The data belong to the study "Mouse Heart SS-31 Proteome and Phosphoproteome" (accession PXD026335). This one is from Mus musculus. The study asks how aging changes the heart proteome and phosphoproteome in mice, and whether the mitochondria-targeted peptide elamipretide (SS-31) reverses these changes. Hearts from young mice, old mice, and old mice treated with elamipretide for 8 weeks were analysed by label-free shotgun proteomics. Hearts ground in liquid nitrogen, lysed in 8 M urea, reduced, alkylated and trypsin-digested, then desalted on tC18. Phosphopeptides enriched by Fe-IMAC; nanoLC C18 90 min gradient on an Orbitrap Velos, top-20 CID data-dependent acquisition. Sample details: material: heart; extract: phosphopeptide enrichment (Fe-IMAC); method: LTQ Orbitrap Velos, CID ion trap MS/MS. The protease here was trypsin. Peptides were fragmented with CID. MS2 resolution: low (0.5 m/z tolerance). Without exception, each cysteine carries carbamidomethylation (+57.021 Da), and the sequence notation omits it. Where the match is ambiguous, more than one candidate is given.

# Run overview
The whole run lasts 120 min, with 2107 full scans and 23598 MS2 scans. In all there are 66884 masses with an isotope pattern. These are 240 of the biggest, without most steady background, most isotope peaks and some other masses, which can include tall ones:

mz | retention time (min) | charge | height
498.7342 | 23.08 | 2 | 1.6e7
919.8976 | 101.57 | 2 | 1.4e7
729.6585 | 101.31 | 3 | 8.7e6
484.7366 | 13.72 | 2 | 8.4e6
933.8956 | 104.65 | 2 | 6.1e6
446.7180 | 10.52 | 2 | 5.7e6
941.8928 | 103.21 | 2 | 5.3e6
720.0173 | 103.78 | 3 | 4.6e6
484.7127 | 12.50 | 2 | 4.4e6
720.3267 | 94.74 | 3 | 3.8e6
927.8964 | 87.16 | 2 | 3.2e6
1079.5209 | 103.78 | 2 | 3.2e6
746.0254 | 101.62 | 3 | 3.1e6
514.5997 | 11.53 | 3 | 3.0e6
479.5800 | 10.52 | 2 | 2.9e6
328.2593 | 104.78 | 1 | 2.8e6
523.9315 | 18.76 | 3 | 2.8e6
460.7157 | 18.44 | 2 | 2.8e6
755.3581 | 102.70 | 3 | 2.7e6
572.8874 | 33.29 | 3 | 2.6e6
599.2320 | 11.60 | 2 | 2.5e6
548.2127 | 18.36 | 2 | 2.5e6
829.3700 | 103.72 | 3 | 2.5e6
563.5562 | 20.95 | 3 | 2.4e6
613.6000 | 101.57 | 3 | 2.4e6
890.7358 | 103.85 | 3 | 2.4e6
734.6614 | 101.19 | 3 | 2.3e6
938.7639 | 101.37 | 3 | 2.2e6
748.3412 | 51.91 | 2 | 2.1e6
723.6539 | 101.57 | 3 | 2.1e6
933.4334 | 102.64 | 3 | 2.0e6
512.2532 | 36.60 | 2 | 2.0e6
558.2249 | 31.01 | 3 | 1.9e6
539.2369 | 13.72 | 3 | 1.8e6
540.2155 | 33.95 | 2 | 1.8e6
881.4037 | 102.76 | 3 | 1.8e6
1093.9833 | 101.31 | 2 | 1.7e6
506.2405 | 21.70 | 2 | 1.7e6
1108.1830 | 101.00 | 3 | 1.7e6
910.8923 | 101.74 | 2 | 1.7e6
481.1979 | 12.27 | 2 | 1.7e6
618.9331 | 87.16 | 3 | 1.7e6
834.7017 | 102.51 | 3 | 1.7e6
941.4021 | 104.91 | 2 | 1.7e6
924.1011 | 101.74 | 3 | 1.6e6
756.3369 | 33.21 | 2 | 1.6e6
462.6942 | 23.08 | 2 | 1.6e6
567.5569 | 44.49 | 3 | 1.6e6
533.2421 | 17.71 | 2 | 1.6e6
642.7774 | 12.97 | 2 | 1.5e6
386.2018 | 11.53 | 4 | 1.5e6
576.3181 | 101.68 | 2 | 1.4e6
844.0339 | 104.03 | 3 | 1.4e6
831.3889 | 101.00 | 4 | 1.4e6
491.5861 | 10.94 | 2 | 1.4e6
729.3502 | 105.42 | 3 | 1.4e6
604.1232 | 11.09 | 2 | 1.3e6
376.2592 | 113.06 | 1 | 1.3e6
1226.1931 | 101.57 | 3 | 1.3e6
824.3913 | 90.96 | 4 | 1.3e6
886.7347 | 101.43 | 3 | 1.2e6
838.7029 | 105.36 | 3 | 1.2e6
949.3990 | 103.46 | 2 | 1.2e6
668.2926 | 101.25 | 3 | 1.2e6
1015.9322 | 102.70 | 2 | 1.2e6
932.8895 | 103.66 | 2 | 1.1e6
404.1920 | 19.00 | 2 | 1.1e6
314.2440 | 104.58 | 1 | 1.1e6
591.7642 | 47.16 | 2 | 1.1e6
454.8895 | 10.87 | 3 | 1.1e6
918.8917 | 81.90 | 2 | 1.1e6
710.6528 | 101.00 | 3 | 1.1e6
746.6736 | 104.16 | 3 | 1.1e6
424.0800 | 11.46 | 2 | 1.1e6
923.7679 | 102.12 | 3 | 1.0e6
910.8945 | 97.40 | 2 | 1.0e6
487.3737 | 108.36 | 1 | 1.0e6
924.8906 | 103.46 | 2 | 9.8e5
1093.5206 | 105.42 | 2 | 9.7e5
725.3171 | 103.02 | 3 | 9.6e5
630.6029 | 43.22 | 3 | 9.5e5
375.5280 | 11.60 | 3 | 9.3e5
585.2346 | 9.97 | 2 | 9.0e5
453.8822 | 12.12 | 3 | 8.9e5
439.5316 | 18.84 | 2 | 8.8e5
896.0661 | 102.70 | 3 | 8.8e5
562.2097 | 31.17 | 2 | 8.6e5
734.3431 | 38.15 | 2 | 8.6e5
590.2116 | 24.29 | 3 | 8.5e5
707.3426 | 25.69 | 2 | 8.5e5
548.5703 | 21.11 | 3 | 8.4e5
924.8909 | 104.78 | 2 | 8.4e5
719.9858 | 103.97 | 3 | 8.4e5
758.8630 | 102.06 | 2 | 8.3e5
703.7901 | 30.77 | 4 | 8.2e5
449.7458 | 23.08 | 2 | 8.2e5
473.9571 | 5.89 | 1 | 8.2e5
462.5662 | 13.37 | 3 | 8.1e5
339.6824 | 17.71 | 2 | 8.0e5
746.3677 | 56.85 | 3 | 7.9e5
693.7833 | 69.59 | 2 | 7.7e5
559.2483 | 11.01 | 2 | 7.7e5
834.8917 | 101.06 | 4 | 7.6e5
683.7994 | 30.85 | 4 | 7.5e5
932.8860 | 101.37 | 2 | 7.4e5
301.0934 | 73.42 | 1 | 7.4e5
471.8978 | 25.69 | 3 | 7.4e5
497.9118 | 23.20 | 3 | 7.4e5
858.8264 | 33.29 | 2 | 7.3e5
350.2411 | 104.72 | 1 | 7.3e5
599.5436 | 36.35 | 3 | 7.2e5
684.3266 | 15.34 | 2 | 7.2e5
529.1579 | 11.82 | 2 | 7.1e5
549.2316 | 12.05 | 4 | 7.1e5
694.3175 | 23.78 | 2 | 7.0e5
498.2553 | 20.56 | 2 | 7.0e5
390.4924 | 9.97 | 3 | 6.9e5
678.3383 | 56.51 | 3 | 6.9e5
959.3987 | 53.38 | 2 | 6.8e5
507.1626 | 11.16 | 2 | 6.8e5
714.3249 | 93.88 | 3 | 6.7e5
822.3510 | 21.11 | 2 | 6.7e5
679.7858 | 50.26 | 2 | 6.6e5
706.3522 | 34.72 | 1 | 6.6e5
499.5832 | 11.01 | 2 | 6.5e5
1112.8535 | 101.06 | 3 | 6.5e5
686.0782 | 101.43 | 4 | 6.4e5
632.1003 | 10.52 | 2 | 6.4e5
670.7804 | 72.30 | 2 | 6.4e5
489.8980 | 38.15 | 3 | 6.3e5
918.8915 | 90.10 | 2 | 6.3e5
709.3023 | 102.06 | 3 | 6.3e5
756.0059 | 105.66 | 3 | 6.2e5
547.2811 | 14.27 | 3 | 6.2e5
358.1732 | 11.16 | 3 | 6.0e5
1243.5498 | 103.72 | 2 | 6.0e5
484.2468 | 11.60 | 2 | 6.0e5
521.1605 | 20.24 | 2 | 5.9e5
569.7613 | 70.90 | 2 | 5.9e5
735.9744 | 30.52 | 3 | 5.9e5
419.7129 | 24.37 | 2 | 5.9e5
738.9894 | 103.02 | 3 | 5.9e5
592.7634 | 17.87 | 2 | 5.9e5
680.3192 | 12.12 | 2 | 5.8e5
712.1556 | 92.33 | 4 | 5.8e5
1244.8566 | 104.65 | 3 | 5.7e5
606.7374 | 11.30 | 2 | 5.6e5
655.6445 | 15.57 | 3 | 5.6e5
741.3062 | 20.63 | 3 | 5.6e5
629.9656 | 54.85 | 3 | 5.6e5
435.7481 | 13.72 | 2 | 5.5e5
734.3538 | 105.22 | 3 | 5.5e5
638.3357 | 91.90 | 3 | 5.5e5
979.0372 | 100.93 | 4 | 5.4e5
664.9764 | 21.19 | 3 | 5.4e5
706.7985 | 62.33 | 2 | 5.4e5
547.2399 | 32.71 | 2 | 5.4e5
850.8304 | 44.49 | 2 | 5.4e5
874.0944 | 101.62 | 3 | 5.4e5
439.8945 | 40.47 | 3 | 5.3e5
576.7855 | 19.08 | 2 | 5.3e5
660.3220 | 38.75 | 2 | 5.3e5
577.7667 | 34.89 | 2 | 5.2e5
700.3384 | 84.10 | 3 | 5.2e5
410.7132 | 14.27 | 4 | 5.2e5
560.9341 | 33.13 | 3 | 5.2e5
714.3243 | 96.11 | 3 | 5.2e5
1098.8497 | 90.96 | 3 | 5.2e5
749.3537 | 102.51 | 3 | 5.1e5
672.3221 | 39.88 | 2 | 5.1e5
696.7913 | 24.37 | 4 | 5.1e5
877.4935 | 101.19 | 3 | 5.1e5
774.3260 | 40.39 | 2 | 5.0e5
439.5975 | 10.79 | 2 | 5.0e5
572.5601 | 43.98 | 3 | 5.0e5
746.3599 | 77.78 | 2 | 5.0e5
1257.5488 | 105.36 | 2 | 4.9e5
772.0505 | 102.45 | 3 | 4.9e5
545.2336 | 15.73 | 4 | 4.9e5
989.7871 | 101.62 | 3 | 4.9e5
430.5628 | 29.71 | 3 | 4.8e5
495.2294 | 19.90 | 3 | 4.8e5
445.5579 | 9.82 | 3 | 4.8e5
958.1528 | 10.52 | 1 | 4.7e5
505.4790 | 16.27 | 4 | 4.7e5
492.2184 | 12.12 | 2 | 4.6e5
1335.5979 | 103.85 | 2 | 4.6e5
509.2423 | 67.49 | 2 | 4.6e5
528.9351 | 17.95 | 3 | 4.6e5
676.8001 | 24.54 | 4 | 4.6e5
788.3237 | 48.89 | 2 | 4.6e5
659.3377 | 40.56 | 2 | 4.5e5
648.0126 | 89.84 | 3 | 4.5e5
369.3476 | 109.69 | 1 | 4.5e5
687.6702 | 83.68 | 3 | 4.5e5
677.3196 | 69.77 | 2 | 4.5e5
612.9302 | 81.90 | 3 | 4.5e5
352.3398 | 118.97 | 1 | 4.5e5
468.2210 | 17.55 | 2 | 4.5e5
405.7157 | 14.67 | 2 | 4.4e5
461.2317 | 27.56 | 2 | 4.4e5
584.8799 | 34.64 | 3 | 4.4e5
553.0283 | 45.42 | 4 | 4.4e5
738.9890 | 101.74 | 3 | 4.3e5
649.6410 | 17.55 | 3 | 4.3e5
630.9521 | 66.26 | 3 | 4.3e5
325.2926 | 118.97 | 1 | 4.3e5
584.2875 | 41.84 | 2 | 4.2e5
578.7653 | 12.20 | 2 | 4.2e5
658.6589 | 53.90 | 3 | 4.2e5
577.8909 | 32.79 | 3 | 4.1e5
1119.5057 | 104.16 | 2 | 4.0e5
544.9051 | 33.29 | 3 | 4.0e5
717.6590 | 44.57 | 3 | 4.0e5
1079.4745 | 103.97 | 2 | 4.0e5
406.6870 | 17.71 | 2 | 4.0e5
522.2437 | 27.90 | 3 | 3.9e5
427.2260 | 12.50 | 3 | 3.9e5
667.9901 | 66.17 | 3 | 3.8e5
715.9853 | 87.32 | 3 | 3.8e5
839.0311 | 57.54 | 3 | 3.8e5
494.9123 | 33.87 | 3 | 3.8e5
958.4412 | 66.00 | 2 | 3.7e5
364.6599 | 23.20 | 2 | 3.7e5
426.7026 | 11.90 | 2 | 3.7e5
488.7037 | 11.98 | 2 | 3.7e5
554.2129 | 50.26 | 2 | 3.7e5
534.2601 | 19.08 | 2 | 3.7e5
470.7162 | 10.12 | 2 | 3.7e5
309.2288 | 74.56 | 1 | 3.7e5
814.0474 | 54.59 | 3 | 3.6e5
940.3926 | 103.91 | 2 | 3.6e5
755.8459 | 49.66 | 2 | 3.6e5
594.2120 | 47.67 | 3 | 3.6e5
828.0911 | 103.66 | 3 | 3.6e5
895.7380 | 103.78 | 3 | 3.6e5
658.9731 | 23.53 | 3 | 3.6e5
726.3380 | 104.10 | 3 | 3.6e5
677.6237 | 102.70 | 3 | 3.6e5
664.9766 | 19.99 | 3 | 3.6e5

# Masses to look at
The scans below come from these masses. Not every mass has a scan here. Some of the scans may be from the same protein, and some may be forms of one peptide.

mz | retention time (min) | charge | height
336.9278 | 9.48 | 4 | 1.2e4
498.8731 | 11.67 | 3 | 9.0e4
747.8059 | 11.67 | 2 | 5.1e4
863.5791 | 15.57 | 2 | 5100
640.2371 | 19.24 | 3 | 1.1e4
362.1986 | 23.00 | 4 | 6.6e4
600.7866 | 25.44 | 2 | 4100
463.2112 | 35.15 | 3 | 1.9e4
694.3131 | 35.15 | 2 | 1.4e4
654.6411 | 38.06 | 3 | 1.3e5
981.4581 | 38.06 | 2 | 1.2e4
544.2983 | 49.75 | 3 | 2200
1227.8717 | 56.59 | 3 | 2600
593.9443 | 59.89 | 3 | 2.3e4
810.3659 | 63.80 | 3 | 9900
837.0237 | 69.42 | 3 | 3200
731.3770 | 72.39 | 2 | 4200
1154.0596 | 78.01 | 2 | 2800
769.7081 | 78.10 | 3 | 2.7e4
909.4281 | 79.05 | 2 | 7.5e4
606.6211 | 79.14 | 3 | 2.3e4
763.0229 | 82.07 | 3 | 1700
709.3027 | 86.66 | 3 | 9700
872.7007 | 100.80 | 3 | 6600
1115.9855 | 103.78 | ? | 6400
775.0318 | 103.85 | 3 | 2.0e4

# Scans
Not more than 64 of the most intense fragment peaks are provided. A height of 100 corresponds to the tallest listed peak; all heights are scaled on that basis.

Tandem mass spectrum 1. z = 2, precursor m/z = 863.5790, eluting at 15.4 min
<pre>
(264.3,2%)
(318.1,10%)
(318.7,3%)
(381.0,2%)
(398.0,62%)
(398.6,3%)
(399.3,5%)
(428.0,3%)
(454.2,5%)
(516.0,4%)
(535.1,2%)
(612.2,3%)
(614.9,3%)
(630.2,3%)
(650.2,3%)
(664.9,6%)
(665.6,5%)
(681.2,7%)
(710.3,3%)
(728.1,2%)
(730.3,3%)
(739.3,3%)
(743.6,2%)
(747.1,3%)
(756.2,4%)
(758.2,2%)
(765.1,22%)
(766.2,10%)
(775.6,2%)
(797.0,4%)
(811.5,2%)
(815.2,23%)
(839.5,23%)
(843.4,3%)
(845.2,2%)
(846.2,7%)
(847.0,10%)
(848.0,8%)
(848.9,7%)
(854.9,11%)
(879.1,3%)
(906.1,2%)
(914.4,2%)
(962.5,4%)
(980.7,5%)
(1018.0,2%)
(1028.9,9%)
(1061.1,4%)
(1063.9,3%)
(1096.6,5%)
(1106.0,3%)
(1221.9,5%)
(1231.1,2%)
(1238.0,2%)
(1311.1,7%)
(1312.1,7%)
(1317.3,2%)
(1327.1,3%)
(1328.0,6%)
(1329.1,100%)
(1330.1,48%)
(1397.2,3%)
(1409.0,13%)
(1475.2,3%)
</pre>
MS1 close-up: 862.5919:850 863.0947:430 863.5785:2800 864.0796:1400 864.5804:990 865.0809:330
Candidate: unassigned

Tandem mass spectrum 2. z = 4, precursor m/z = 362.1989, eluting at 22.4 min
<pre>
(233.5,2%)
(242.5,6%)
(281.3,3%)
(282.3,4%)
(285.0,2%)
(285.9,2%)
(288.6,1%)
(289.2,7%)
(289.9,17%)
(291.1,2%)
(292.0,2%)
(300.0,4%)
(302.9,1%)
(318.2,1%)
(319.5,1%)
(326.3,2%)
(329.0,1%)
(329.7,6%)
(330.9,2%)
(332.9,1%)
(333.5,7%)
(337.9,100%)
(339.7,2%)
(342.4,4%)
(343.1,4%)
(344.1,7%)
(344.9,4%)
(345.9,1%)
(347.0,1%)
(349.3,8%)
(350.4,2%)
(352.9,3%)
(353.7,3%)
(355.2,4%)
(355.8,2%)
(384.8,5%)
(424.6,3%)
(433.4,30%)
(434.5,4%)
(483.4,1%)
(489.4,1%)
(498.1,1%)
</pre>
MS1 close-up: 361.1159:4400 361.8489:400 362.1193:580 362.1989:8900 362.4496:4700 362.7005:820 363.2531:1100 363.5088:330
Candidate: unassigned

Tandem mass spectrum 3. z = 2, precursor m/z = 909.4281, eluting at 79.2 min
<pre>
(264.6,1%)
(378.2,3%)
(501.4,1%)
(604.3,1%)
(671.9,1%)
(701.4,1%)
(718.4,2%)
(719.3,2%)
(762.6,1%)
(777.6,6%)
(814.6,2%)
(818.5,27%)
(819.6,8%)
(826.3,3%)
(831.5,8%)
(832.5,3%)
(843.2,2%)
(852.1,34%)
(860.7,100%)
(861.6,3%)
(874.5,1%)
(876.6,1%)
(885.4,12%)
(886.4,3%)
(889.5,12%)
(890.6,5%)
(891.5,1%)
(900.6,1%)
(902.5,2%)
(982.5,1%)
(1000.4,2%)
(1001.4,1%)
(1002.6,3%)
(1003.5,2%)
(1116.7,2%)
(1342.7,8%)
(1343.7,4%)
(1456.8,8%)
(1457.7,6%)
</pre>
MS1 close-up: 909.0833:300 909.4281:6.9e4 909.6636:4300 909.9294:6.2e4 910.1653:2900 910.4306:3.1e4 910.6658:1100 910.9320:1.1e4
Candidate: S[+79.9663]PPNPENIAPGYSGPLK [0.99]
Source protein: Myozenin-2 (Myoz2, Q9JJW5)
Annotation: 501.4 [y5] | 818.5 [y8] | 889.5 [y9] | 1002.6 [y10] | 1116.7 [y11] | 1342.7 [y13] | 1456.8 [y14] | 777.6 [y15++] | 1000.4 [b9] | 378.2 [b4-H3PO4] | 604.3 [b6-H3PO4] | 718.4 [b7-H3PO4] | 831.5 [b8-H3PO4] | 902.5 [b9-H3PO4] | 860.7 [precursor-H3PO4++] | 819.6 [y8 isotope] | 832.5 [b8-H3PO4 isotope] | 890.6 [y9 isotope] | 1001.4 [b9 isotope] | 1003.5 [y10 isotope] | 1343.7 [y13 isotope] | 1457.7 [y14 isotope]

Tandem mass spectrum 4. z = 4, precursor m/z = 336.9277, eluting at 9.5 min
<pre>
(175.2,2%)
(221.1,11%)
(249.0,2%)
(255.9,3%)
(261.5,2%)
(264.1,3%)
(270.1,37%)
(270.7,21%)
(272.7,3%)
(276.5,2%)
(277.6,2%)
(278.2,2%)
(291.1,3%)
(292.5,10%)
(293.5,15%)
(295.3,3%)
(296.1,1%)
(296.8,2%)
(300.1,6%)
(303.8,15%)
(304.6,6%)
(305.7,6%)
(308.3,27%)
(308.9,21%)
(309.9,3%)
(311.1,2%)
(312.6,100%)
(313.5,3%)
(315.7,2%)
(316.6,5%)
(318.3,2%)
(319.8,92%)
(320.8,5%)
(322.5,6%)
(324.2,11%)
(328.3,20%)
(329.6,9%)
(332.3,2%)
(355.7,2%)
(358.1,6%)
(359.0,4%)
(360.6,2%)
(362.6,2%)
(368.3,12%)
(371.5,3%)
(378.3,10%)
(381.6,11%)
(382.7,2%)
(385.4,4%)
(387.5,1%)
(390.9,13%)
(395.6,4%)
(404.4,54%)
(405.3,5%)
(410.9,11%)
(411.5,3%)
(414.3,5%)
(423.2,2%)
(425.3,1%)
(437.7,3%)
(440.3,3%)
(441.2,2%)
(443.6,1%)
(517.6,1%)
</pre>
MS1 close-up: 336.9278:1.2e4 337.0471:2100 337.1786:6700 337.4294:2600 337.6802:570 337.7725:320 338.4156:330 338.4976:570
Candidate: GYSDEAALILHR [0.40]; another sequence or form [0.60]
Source protein: Alpha-mannosidase 2 (Man2a1, P27046), if the peptide is right
Annotation: 175.2 [y1] | 270.1 [y4++] | 221.1 [b2] | 308.3 [b3] | 404.4 [b8++] | 312.6 [b6++ or y2]

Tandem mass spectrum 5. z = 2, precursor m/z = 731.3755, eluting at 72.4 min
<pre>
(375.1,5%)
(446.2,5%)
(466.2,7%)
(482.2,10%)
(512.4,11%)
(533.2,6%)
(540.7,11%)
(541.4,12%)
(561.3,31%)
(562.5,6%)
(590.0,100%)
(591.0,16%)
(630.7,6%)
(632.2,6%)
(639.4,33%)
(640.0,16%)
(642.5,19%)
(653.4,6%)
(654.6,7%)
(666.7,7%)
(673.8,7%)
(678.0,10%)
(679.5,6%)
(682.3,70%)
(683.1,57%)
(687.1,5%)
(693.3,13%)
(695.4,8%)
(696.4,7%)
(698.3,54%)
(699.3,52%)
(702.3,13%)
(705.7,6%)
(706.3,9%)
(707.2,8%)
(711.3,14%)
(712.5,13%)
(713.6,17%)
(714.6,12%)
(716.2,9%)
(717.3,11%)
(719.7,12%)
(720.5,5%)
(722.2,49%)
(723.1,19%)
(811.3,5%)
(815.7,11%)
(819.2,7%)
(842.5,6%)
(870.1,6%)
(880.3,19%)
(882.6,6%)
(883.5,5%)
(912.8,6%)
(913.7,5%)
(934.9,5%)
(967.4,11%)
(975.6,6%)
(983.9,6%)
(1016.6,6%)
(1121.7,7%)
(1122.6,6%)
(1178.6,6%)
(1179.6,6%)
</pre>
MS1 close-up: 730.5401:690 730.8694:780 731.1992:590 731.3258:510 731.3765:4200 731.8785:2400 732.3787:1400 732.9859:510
Candidate: ALVGPGSAS[+79.9663]PVASIR [0.95]
Source protein: Voltage-gated inwardly rectifying potassium channel KCNH2 (Kcnh2, O35219)
Annotation: 375.1 [y3] | 446.2 [y4] | 642.5 [y6] | 880.3 [y8] | 967.4 [y9] | 561.3 [y11++] | 1178.6 [y12] | 590.0 [y12++] | 639.4 [y13++] | 653.4 [b8] | 1016.6 [b11] | 711.3 [y7-H3PO4] | 540.7 [y12-H3PO4++] | 1179.6 [y13-H3PO4] | 819.2 [b10-H3PO4] | 682.3 [precursor-H3PO4++] | 722.2 [precursor-H2O++]

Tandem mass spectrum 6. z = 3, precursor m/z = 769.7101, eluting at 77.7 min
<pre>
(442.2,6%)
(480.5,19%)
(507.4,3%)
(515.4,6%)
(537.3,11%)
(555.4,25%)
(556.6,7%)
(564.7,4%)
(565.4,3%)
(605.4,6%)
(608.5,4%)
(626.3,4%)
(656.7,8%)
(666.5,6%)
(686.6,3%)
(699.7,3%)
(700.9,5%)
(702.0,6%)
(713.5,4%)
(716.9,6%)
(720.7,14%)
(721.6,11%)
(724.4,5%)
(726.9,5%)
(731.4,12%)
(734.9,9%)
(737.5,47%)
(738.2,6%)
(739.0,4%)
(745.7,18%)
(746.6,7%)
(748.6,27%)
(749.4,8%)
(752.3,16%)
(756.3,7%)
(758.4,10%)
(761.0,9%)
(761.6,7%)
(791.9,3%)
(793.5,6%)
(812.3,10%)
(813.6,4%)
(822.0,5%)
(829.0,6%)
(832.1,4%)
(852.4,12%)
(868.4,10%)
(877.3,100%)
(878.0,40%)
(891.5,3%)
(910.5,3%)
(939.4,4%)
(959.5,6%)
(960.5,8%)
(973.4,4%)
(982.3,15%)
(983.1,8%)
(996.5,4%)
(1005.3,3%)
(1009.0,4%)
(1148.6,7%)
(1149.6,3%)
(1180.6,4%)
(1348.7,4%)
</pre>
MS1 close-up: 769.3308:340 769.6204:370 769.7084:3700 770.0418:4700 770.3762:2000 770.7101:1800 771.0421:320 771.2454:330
Candidate: VSSAPIPCPSPSPAPSAVPS[+79.9663]PPK [0.85]; another sequence or form [0.15]
Source protein: BAG family molecular chaperone regulator 3 (Bag3, Q9JLV1)
Annotation: 605.4 [y5] | 959.5 [y9] | 480.5 [y9++] | 748.6 [y15++] | 877.3 [y17++] | 982.3 [y19++] | 442.2 [b5] | 812.3 [b8] | 996.5 [b10] | 1180.6 [b12] | 1348.7 [b14] | 852.4 [b18++] | 507.4 [y5-H3PO4] | 515.4 [y11-H3PO4++] | 537.3 [b6-H2O] | 555.4 [b6 or y11-H2O++] | 758.4 [y7-NH3 or b16-H2O++] | 737.5 [precursor-H3PO4+++]

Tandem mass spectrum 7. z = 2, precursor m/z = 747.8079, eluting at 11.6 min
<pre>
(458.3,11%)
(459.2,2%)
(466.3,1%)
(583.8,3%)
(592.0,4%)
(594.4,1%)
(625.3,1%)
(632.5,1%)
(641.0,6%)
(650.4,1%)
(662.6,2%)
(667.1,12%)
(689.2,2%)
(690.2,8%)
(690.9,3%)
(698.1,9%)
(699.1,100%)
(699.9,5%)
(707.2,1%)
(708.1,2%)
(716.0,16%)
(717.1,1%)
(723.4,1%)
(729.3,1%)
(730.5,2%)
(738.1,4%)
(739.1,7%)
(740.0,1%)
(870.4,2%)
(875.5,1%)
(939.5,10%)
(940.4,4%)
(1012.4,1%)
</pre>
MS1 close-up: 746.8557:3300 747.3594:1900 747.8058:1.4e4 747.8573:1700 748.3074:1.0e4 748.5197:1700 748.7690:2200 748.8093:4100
Candidate: TINHQM[+15.9949]ES[+79.9663]PGER [0.99]
Source protein: LIM and calponin homology domains-containing protein 1 (Limch1, Q3UH68)
Annotation: 458.3 [y4] | 583.8 [y9++] | 641.0 [y10++] | 592.0 [y10-H3PO4++] | 939.5 [b8-H3PO4] | 699.1 [precursor-H3PO4++] | 459.2 [y4 isotope] | 940.4 [b8-H3PO4 isotope]

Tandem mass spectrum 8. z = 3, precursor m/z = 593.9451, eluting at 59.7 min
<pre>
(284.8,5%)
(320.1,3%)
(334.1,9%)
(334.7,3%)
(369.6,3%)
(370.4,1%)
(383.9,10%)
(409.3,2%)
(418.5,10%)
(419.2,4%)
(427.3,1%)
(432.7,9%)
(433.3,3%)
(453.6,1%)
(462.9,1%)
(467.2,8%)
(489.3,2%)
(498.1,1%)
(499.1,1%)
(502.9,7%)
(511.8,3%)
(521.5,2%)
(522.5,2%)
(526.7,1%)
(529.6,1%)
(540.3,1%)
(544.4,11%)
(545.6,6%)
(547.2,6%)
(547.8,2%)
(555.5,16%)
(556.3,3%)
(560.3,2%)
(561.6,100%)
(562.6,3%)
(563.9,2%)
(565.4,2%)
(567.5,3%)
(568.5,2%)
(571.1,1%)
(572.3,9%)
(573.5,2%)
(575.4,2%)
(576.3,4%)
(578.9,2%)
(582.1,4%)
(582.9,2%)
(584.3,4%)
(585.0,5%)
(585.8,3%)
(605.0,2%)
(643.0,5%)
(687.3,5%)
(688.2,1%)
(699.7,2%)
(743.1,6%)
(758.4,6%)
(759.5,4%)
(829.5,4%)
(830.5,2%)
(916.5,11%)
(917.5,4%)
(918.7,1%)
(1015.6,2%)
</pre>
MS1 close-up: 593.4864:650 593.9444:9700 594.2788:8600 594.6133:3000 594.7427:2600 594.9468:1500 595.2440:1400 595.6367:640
Candidate: GRRES[+79.9663]VVSAADYFSR [0.99]
Source protein: Leucine-rich repeat flightless-interacting protein 2 (Lrrfip2, A0A668KLE1)
Annotation: 572.3 [y4] | 687.3 [y5] | 758.4 [y6] | 829.5 [y7] | 916.5 [y8] | 1015.6 [y9] | 432.7 [b7++] | 511.8 [b9++] | 605.0 [b11++] | 284.8 [b5-H3PO4++] | 383.9 [b7-H3PO4++] | 334.1 [b5++ or b6-H3PO4++] | 561.6 [precursor-H3PO4+++] | 573.5 [y4 isotope] | 688.2 [y5 isotope] | 759.5 [y6 isotope] | 830.5 [y7 isotope] | 917.5 [y8 isotope]

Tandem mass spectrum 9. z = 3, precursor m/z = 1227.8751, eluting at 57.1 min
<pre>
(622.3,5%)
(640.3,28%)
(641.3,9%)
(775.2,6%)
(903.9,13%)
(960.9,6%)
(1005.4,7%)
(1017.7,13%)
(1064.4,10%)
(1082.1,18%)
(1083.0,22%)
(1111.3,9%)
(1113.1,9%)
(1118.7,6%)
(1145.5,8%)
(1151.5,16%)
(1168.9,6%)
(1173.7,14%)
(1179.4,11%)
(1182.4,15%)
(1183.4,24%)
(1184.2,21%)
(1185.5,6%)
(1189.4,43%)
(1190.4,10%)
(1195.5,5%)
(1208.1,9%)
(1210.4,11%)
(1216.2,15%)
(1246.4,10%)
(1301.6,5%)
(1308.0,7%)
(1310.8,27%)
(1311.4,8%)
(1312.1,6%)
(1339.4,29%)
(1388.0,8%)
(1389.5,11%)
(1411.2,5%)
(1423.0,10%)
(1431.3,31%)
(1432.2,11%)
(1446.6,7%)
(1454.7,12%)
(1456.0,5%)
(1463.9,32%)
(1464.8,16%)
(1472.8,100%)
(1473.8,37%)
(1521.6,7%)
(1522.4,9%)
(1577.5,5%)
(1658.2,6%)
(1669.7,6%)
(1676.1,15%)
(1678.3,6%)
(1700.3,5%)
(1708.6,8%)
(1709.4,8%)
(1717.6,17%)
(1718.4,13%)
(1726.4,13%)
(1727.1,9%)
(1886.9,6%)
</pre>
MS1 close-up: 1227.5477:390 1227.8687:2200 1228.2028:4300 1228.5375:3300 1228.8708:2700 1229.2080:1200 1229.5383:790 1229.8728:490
Candidate: AQINHNIAMQNGRVDGSNLEGGSQQGPST[+79.9663]PPNTPD [0.75]; AQINHNIAMQNGRVDGSNLEGGSQQGPS[+79.9663]TPPNTPD [0.15]
The peaks do not settle the modification site.
Source protein: Myozenin-2 (Myoz2, Q9JJW5)
Annotation (best match): 640.3 [y6] | 1005.4 [y9] | 1446.6 [y28++] | 903.9 [b17++] | 960.9 [b18++] | 1017.7 [b19++] | 1082.1 [b20++] | 1182.4 [b23++] | 1246.4 [b24++] | 1310.8 [b25++] | 1339.4 [b26++] | 1388.0 [b27++] | 1431.3 [b28++] | 1726.4 [b33++] | 622.3 [y6-H2O] | 1173.7 [b23-H2O++] | 1472.8 [b29-H3PO4++] | 1118.7 [b33-H3PO4+++] | 1676.1 [b32++ or y32-H2O++] | 641.3 [y6 isotope]

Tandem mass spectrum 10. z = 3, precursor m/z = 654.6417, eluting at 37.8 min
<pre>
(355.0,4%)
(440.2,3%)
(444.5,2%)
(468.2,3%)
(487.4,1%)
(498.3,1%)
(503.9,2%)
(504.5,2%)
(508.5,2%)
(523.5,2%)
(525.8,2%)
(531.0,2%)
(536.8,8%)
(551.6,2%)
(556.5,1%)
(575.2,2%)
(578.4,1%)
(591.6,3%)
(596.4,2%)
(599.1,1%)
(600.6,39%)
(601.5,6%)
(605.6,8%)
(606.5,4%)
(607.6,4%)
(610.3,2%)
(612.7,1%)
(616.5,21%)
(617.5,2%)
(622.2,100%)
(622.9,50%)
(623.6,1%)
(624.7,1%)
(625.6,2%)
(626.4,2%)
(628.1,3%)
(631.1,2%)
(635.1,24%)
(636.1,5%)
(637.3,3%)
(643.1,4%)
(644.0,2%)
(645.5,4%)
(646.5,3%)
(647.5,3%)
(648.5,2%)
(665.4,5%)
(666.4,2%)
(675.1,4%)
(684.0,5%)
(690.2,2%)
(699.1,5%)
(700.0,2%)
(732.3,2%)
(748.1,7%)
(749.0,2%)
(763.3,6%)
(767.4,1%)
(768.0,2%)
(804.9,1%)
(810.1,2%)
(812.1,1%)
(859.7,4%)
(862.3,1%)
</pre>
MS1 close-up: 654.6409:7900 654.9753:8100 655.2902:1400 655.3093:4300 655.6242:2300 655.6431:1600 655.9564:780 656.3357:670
Candidate: [-17.0265]-QQDLKS[+79.9663]PSQRDEIAGAR [0.98]
Source protein: Catenin alpha-3 (Ctnna3, Q65CL1)
Annotation: 508.5 [y9++] | 600.6 [y11++] | 684.0 [y12++] | 748.1 [y13++] | 536.8 [y14+++] | 355.0 [b3] | 468.2 [b4] | 596.4 [b5] | 763.3 [b6] | 635.1 [y12-H3PO4++] | 616.5 [y6 or b10++] | 622.2 [precursor-H3PO4+++]

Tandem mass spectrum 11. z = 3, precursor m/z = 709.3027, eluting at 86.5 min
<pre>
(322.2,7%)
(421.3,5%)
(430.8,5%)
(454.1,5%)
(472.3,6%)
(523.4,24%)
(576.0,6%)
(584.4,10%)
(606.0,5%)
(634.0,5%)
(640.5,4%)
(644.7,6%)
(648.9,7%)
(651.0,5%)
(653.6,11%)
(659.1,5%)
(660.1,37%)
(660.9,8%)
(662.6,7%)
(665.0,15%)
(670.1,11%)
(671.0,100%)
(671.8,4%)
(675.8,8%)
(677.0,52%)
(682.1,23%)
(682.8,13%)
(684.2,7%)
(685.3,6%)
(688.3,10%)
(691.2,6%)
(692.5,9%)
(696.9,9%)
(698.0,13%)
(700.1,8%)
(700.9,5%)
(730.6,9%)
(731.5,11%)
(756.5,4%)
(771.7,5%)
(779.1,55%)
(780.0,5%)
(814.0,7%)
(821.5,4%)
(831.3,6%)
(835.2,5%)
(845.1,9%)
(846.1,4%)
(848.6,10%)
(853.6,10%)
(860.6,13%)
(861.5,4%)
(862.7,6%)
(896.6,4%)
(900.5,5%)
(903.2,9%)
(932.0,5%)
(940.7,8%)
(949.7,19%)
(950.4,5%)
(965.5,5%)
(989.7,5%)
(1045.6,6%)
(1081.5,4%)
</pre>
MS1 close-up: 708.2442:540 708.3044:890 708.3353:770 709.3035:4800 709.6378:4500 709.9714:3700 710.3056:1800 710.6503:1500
Candidate: DLSSS[+79.9663]PPGPYGQEM[+15.9949]YVFR [0.70]; DLS[+79.9663]SSPPGPYGQEM[+15.9949]YVFR [0.15]; DLSS[+79.9663]SPPGPYGQEM[+15.9949]YVFR [0.10]
The peaks do not settle the modification site.
Source protein: 5'-AMP-activated protein kinase subunit beta-2 (Prkab2, Q6PAM0)
Annotation (best match): 322.2 [y2] | 421.3 [y3] | 584.4 [y4] | 731.5 [y5] | 860.6 [y6] | 1045.6 [y8] | 523.4 [y8++] | 653.6 [y10++] | 682.1 [y11++] | 730.6 [y12++] | 779.1 [y13++] | 862.7 [y14++] | 949.7 [y16++] | 821.5 [b8] | 1081.5 [b10] | 634.0 [b12++] | 903.2 [b16++] | 472.3 [b5-H3PO4] | 853.6 [b15++ or y14-H2O++] | 677.0 [precursor-H3PO4+++] | 861.5 [y6 isotope]

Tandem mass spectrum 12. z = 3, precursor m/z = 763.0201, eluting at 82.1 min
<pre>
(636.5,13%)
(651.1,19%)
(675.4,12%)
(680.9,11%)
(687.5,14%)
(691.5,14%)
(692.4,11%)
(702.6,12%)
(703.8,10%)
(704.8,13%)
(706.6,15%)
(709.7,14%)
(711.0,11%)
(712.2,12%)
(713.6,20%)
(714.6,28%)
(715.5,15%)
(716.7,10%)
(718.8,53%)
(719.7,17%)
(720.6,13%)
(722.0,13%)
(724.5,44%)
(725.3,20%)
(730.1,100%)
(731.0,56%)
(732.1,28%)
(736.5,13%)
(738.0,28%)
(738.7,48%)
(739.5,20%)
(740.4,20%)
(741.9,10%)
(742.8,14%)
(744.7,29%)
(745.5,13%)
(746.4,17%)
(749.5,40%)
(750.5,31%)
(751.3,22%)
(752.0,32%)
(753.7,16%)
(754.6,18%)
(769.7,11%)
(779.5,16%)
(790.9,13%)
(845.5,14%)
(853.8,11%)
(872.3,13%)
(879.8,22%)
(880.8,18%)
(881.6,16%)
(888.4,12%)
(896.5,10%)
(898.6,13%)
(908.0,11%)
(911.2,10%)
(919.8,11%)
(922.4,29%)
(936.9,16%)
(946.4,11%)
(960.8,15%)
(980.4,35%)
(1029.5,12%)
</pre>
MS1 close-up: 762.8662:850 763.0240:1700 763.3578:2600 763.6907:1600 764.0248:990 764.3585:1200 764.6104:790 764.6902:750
Candidate: DNVSLSQTAASSS[+79.9663]PILCVTEK [0.45]; DNVSLSQTAASS[+79.9663]SPILCVTEK [0.15]; DNVSLSQTAAS[+79.9663]SSPILCVTEK [0.15]; DNVSLS[+79.9663]QTAASSSPILCVTEK [0.05]; another sequence or form [0.20]
The peaks do not settle the modification site.
Source protein: Isoform 7 of Dystonin (Dst, Q91ZU6-8) (or a close relative)
Annotation (best match): 749.5 [y6] | 722.0 [y13++] | 980.4 [y18++] | 1029.5 [y19++] | 845.5 [b8 or y7-NH3]

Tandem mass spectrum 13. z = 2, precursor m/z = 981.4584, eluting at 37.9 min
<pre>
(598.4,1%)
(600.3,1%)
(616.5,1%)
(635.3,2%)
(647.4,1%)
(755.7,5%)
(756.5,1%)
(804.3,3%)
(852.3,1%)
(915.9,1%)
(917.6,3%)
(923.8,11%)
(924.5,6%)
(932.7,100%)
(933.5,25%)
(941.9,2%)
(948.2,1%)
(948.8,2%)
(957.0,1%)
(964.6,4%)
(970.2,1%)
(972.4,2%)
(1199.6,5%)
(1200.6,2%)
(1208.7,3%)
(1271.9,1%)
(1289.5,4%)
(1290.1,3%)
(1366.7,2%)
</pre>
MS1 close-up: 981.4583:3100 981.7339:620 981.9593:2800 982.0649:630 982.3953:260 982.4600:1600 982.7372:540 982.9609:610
Candidate: [-17.0265]-QQDLKS[+79.9663]PSQRDEIAGAR [0.90]
Source protein: Catenin alpha-3 (Ctnna3, Q65CL1)
Annotation: 1199.6 [y11] | 804.3 [y14++] | 755.7 [y14-H3PO4++] | 932.7 [precursor-H3PO4++] | 1200.6 [y11 isotope]

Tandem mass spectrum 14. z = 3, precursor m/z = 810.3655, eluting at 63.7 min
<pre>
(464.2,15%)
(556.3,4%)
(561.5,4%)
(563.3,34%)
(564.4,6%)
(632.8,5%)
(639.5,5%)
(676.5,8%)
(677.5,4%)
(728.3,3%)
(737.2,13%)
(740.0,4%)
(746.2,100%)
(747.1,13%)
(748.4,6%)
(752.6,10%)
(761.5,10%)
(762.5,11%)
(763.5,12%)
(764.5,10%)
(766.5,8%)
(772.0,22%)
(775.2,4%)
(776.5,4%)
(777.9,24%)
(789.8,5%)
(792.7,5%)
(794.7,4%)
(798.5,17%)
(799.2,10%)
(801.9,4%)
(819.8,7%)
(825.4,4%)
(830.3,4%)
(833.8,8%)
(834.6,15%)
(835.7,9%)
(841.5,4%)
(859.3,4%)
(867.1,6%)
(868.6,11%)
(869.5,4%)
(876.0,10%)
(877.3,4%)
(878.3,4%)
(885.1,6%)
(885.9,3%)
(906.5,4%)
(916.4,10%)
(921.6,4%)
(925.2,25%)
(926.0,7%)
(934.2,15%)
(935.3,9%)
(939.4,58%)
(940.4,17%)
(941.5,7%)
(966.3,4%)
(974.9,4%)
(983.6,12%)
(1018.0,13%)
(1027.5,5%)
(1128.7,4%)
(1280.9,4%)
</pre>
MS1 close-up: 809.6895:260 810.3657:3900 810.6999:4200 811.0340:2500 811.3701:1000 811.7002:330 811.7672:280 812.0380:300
Candidate: ASSSRSS[+79.9663]PVPIDDDTASIVSSDR [0.55]; AS[+79.9663]SSRSSPVPIDDDTASIVSSDR [0.10]; ASSSRS[+79.9663]SPVPIDDDTASIVSSDR [0.10]; ASS[+79.9663]SRSSPVPIDDDTASIVSSDR [0.10]; another sequence or form [0.15]
The peaks do not settle the modification site.
Source protein: Leucine-rich repeat flightless-interacting protein 2 (Lrrfip2, A0A668KLE1), if the peptide is right
Annotation (best match): 464.2 [y4] | 563.3 [y5] | 676.5 [y6] | 763.5 [y7] | 834.6 [y8] | 746.2 [y14++] | 939.4 [b9] | 798.5 [b15++] | 934.2 [b18++] | 983.6 [b19++] | 841.5 [b9-H3PO4] | 868.6 [b17-H2O++] | 885.1 [b18-H3PO4++] | 925.2 [b18-H2O++] | 1018.0 [b20-H2O++] | 777.9 [precursor-H3PO4+++] | 564.4 [y5 isotope] | 677.5 [y6 isotope] | 835.7 [y8 isotope] | 940.4 [b9 isotope]

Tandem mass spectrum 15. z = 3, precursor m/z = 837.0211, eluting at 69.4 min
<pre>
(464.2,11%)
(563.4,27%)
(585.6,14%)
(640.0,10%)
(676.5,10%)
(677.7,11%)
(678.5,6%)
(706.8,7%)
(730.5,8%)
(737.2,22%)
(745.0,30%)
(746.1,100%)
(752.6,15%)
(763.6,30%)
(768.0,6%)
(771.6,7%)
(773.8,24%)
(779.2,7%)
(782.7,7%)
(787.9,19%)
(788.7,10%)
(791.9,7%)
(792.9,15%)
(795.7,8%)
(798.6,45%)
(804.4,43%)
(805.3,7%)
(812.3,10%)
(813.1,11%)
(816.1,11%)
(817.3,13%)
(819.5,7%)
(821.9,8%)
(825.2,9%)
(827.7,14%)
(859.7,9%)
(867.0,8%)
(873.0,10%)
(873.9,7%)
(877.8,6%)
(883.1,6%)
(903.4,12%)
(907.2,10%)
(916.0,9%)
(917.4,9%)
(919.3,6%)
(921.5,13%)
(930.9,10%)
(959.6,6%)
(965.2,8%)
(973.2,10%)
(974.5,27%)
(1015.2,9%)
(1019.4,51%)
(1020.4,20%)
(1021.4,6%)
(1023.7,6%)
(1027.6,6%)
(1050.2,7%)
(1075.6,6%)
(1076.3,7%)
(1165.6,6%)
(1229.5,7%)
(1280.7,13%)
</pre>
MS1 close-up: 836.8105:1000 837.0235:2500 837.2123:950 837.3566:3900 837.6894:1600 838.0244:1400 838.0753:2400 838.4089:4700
Candidate: AS[+79.9663]SSRSS[+79.9663]PVPIDDDTASIVSSDR [0.15]; ASS[+79.9663]SRSS[+79.9663]PVPIDDDTASIVSSDR [0.15]; ASSS[+79.9663]RSS[+79.9663]PVPIDDDTASIVSSDR [0.10]; AS[+79.9663]S[+79.9663]SRSSPVPIDDDTASIVSSDR [0.10]; another sequence or form [0.50]
The peaks do not settle the modification site.
Source protein: Leucine-rich repeat flightless-interacting protein 2 (Lrrfip2, A0A668KLE1), if the peptide is right
Annotation (best match): 464.2 [y4] | 563.4 [y5] | 676.5 [y6] | 763.6 [y7] | 1165.6 [y11] | 1280.7 [y12] | 746.1 [y14++] | 795.7 [y15++] | 1019.4 [b9] | 1229.5 [b11] | 730.5 [b13++] | 787.9 [b14++] | 917.4 [b17++] | 1023.7 [b19++] | 903.4 [b8-NH3] | 921.5 [b9-H3PO4] | 825.2 [b16-H3PO4++] | 804.4 [precursor-H3PO4+++] | 1020.4 [b9 isotope]

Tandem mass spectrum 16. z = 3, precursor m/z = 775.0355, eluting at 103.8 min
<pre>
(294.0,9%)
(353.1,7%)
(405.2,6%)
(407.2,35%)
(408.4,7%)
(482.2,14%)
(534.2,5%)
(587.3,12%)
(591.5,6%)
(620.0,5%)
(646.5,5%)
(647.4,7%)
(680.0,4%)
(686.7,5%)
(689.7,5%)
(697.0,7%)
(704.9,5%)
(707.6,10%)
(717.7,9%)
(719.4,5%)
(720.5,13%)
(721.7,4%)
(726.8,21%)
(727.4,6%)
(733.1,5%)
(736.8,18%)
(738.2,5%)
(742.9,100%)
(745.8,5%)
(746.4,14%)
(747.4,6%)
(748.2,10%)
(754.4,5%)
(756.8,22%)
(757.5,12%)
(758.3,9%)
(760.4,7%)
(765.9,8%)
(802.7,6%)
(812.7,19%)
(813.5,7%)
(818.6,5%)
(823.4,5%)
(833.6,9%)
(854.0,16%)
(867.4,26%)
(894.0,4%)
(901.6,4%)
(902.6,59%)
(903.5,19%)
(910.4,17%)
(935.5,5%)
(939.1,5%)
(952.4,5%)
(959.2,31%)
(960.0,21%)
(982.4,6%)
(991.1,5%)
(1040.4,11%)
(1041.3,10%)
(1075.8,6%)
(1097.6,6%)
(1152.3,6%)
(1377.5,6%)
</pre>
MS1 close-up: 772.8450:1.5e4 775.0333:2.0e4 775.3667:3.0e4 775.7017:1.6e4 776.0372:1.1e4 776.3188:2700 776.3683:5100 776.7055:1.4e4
Candidate: SPWEQAIGS[+79.9663]DPELLEALYPK [0.50]; S[+79.9663]PWEQAIGSDPELLEALYPK [0.40]
The peaks do not settle the modification site.
Source protein: Myozenin-2 (Myoz2, Q9JJW5)
Annotation (best match): 407.2 [y3] | 591.5 [y5] | 720.5 [y6] | 833.6 [y7] | 1075.8 [y9] | 587.3 [y10++] | 756.8 [y13++] | 1377.5 [b12] | 802.7 [b14++] | 867.4 [b15++] | 902.6 [b16++] | 959.2 [b17++] | 707.6 [y13-H3PO4++] | 482.2 [b4-H2O] | 697.0 [b13-H3PO4++] | 736.8 [b13-H2O++] | 910.4 [b17-H3PO4++] | 812.7 [b7 or y14++] | 1040.4 [b19-H3PO4++ or b18++] | 408.4 [y3 isotope] | 721.7 [y6 isotope]

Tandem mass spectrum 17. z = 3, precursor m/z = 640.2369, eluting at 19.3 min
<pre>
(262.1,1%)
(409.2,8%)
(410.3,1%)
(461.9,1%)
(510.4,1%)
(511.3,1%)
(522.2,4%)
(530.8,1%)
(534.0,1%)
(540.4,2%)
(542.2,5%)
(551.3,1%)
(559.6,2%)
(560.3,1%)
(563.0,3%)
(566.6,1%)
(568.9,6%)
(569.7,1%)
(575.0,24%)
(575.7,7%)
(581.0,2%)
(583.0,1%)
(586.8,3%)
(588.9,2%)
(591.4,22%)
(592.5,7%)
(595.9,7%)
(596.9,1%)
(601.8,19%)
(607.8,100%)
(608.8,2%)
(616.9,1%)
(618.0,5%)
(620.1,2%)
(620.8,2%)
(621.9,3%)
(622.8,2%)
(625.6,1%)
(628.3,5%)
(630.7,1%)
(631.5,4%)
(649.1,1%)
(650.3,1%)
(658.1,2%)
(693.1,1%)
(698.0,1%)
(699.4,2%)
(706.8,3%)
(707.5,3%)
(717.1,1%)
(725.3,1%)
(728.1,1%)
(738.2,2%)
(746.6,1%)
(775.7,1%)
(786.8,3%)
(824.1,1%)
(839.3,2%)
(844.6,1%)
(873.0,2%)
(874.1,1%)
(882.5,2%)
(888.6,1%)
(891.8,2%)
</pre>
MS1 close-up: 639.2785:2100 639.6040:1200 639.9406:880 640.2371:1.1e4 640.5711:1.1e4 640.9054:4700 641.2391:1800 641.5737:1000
Candidate: GSSDGRGS[+79.9663]DS[+79.9663]ESDLPHR [0.30]; GS[+79.9663]SDGRGSDS[+79.9663]ESDLPHR [0.15]; GSS[+79.9663]DGRGSDS[+79.9663]ESDLPHR [0.15]; GSSDGRGS[+79.9663]DSES[+79.9663]DLPHR [0.15]; another sequence or form [0.25]
The peaks do not settle the modification site.
Source protein: LIM and calponin homology domains-containing protein 1 (Limch1, Q3UH68), if the peptide is right
Annotation (best match): 409.2 [y3] | 522.2 [y4] | 786.8 [y13++] | 631.5 [y11-H3PO4++] | 882.5 [y16-H3PO4++] | 542.2 [b6-H2O] | 706.8 [b14-H3PO4++] | 607.8 [precursor-H3PO4+++] | 410.3 [y3 isotope]

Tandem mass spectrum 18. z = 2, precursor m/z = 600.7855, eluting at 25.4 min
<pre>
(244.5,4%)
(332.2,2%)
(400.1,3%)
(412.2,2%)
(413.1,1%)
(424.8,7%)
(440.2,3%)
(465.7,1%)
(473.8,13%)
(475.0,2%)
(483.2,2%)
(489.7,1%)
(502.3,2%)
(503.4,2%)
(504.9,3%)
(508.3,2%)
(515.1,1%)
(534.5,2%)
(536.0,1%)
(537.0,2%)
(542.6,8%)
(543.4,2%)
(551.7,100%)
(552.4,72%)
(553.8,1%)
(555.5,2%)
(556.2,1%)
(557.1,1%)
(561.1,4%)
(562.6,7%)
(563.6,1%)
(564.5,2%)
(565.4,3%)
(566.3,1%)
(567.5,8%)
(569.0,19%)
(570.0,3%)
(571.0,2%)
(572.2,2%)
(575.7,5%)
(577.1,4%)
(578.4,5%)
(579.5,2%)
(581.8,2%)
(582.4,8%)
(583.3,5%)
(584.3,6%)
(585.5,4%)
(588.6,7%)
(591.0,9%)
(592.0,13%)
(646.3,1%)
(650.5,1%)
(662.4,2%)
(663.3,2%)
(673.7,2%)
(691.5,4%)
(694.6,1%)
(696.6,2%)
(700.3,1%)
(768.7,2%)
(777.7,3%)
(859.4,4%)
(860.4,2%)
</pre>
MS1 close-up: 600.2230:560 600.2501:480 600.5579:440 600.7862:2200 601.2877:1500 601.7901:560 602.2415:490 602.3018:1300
Candidate: [+42.0106]-PDPAKS[+79.9663]APAPK [0.80]; another sequence or form [0.20]
Source protein: Histone H2B type 2-B (H2bc18, Q64525), if the peptide is right
Annotation: 412.2 [y4] | 473.8 [y9++] | 691.5 [b7-H3PO4] | 859.4 [b9-H3PO4] | 551.7 [precursor-H3PO4++] | 592.0 [precursor-H2O++] | 860.4 [b9-H3PO4 isotope]

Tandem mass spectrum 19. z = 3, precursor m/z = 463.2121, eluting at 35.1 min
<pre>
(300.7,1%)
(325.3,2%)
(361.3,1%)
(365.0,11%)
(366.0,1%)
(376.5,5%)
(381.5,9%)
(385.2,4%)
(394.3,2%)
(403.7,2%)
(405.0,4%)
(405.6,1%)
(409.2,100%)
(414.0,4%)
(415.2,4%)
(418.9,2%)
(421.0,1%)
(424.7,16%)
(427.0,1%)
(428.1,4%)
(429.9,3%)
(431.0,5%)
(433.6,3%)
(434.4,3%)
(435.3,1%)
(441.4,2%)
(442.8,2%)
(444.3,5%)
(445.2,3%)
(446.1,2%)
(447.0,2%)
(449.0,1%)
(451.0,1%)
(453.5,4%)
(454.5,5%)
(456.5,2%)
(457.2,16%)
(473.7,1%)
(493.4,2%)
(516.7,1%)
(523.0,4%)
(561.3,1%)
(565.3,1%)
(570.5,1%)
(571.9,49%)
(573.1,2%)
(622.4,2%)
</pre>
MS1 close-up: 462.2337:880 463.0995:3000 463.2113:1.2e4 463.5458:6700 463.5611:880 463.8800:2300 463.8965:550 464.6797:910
Candidate: SGTPVHCPS[+79.9663]PIR [0.99]
Source protein: BAG family molecular chaperone regulator 3 (Bag3, Q9JLV1)
Annotation: 385.2 [y3] | 571.9 [y9++] | 381.5 [y9+++] | 622.4 [y10++] | 424.7 [y7-H3PO4++] | 457.2 [precursor-H2O+++]

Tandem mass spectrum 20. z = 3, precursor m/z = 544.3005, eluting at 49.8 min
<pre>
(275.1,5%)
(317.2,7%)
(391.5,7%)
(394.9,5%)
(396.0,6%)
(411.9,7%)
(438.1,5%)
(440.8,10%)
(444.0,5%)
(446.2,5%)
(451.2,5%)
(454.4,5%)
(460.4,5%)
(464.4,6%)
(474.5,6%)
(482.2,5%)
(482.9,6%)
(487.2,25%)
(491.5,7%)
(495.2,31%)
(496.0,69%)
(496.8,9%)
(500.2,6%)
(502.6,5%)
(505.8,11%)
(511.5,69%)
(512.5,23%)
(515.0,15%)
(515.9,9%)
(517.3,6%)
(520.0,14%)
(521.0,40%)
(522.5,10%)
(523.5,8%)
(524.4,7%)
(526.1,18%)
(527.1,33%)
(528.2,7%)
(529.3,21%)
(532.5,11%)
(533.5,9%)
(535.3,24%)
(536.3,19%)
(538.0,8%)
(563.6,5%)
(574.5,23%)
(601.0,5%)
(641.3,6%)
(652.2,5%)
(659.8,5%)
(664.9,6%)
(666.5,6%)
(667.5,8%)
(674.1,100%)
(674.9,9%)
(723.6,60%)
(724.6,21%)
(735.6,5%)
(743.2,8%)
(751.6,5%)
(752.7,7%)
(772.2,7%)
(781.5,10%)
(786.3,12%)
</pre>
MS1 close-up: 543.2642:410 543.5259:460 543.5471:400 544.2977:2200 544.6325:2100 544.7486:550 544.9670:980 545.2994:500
Candidate: ANVAKPGLVDDFEKK [0.75]; another sequence or form [0.25]
Source protein: ATP synthase peripheral stalk subunit d, mitochondrial (Atp5pd, Q9DCX2), if the peptide is right
Annotation: 275.1 [y2] | 666.5 [y5] | 781.5 [y6] | 440.8 [y7++] | 526.1 [y9++] | 574.5 [y10++] | 674.1 [y12++] | 723.6 [y13++] | 521.0 [y14+++] | 751.6 [b8] | 496.0 [b14+++]

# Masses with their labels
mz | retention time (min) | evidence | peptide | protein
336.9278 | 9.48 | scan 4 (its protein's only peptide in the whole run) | GYSDEAALILHR (only a guess) | Man2a1, if the peptide is right (rests on one peptide)
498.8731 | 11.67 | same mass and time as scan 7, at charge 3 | TINHQM[+15.9949]ES[+79.9663]PGER | Limch1
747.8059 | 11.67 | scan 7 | TINHQM[+15.9949]ES[+79.9663]PGER | Limch1
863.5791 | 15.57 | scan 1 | unknown | -
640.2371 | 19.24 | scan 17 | GSSDGRGS[+79.9663]DS[+79.9663]ESDLPHR (only a guess) | Limch1, if the peptide is right
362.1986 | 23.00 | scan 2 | unknown | -
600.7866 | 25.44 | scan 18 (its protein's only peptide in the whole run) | [+42.0106]-PDPAKS[+79.9663]APAPK (uncertain) | H2bc18, if the peptide is right (rests on one peptide)
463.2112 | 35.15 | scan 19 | SGTPVHCPS[+79.9663]PIR | Bag3
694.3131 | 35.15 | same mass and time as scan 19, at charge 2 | SGTPVHCPS[+79.9663]PIR | Bag3
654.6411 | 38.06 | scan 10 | [-17.0265]-QQDLKS[+79.9663]PSQRDEIAGAR | Ctnna3
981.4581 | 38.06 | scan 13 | [-17.0265]-QQDLKS[+79.9663]PSQRDEIAGAR | Ctnna3
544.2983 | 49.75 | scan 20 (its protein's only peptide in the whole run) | ANVAKPGLVDDFEKK (uncertain) | Atp5pd, if the peptide is right (rests on one peptide)
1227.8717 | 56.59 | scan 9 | AQINHNIAMQNGRVDGSNLEGGSQQGPST[+79.9663]PPNTPD (site uncertain) | Myoz2
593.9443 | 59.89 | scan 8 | GRRES[+79.9663]VVSAADYFSR | Lrrfip2
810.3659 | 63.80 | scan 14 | ASSSRSS[+79.9663]PVPIDDDTASIVSSDR (uncertain) | Lrrfip2, if the peptide is right
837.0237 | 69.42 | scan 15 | AS[+79.9663]SSRSS[+79.9663]PVPIDDDTASIVSSDR (only a guess) | Lrrfip2, if the peptide is right
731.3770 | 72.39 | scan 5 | ALVGPGSAS[+79.9663]PVASIR | Kcnh2
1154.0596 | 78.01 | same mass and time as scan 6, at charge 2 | VSSAPIPCPSPSPAPSAVPS[+79.9663]PPK | Bag3
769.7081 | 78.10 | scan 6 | VSSAPIPCPSPSPAPSAVPS[+79.9663]PPK | Bag3
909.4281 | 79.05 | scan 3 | S[+79.9663]PPNPENIAPGYSGPLK | Myoz2
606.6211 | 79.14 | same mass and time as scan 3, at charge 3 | S[+79.9663]PPNPENIAPGYSGPLK | Myoz2
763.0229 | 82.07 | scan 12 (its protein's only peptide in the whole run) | DNVSLSQTAASSS[+79.9663]PILCVTEK (site uncertain) | Dst (or a close relative) (rests on one peptide)
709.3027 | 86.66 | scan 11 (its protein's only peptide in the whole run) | DLSSS[+79.9663]PPGPYGQEM[+15.9949]YVFR (site uncertain) | Prkab2 (rests on one peptide)
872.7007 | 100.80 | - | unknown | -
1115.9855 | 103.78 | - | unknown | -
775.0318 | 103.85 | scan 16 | SPWEQAIGS[+79.9663]DPELLEALYPK (site uncertain) | Myoz2

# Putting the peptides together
- Scans 3, 9 and 16: 3 peptides of Myozenin-2 (Myoz2, Q9JJW5). These scans cover residues 79-113, 116-132 and 150-169 of its 264 residues.
- Scans 6 and 19: 2 peptides of BAG family molecular chaperone regulator 3 (Bag3, Q9JLV1). These scans cover residues 289-300 and 371-393 of its 577 residues.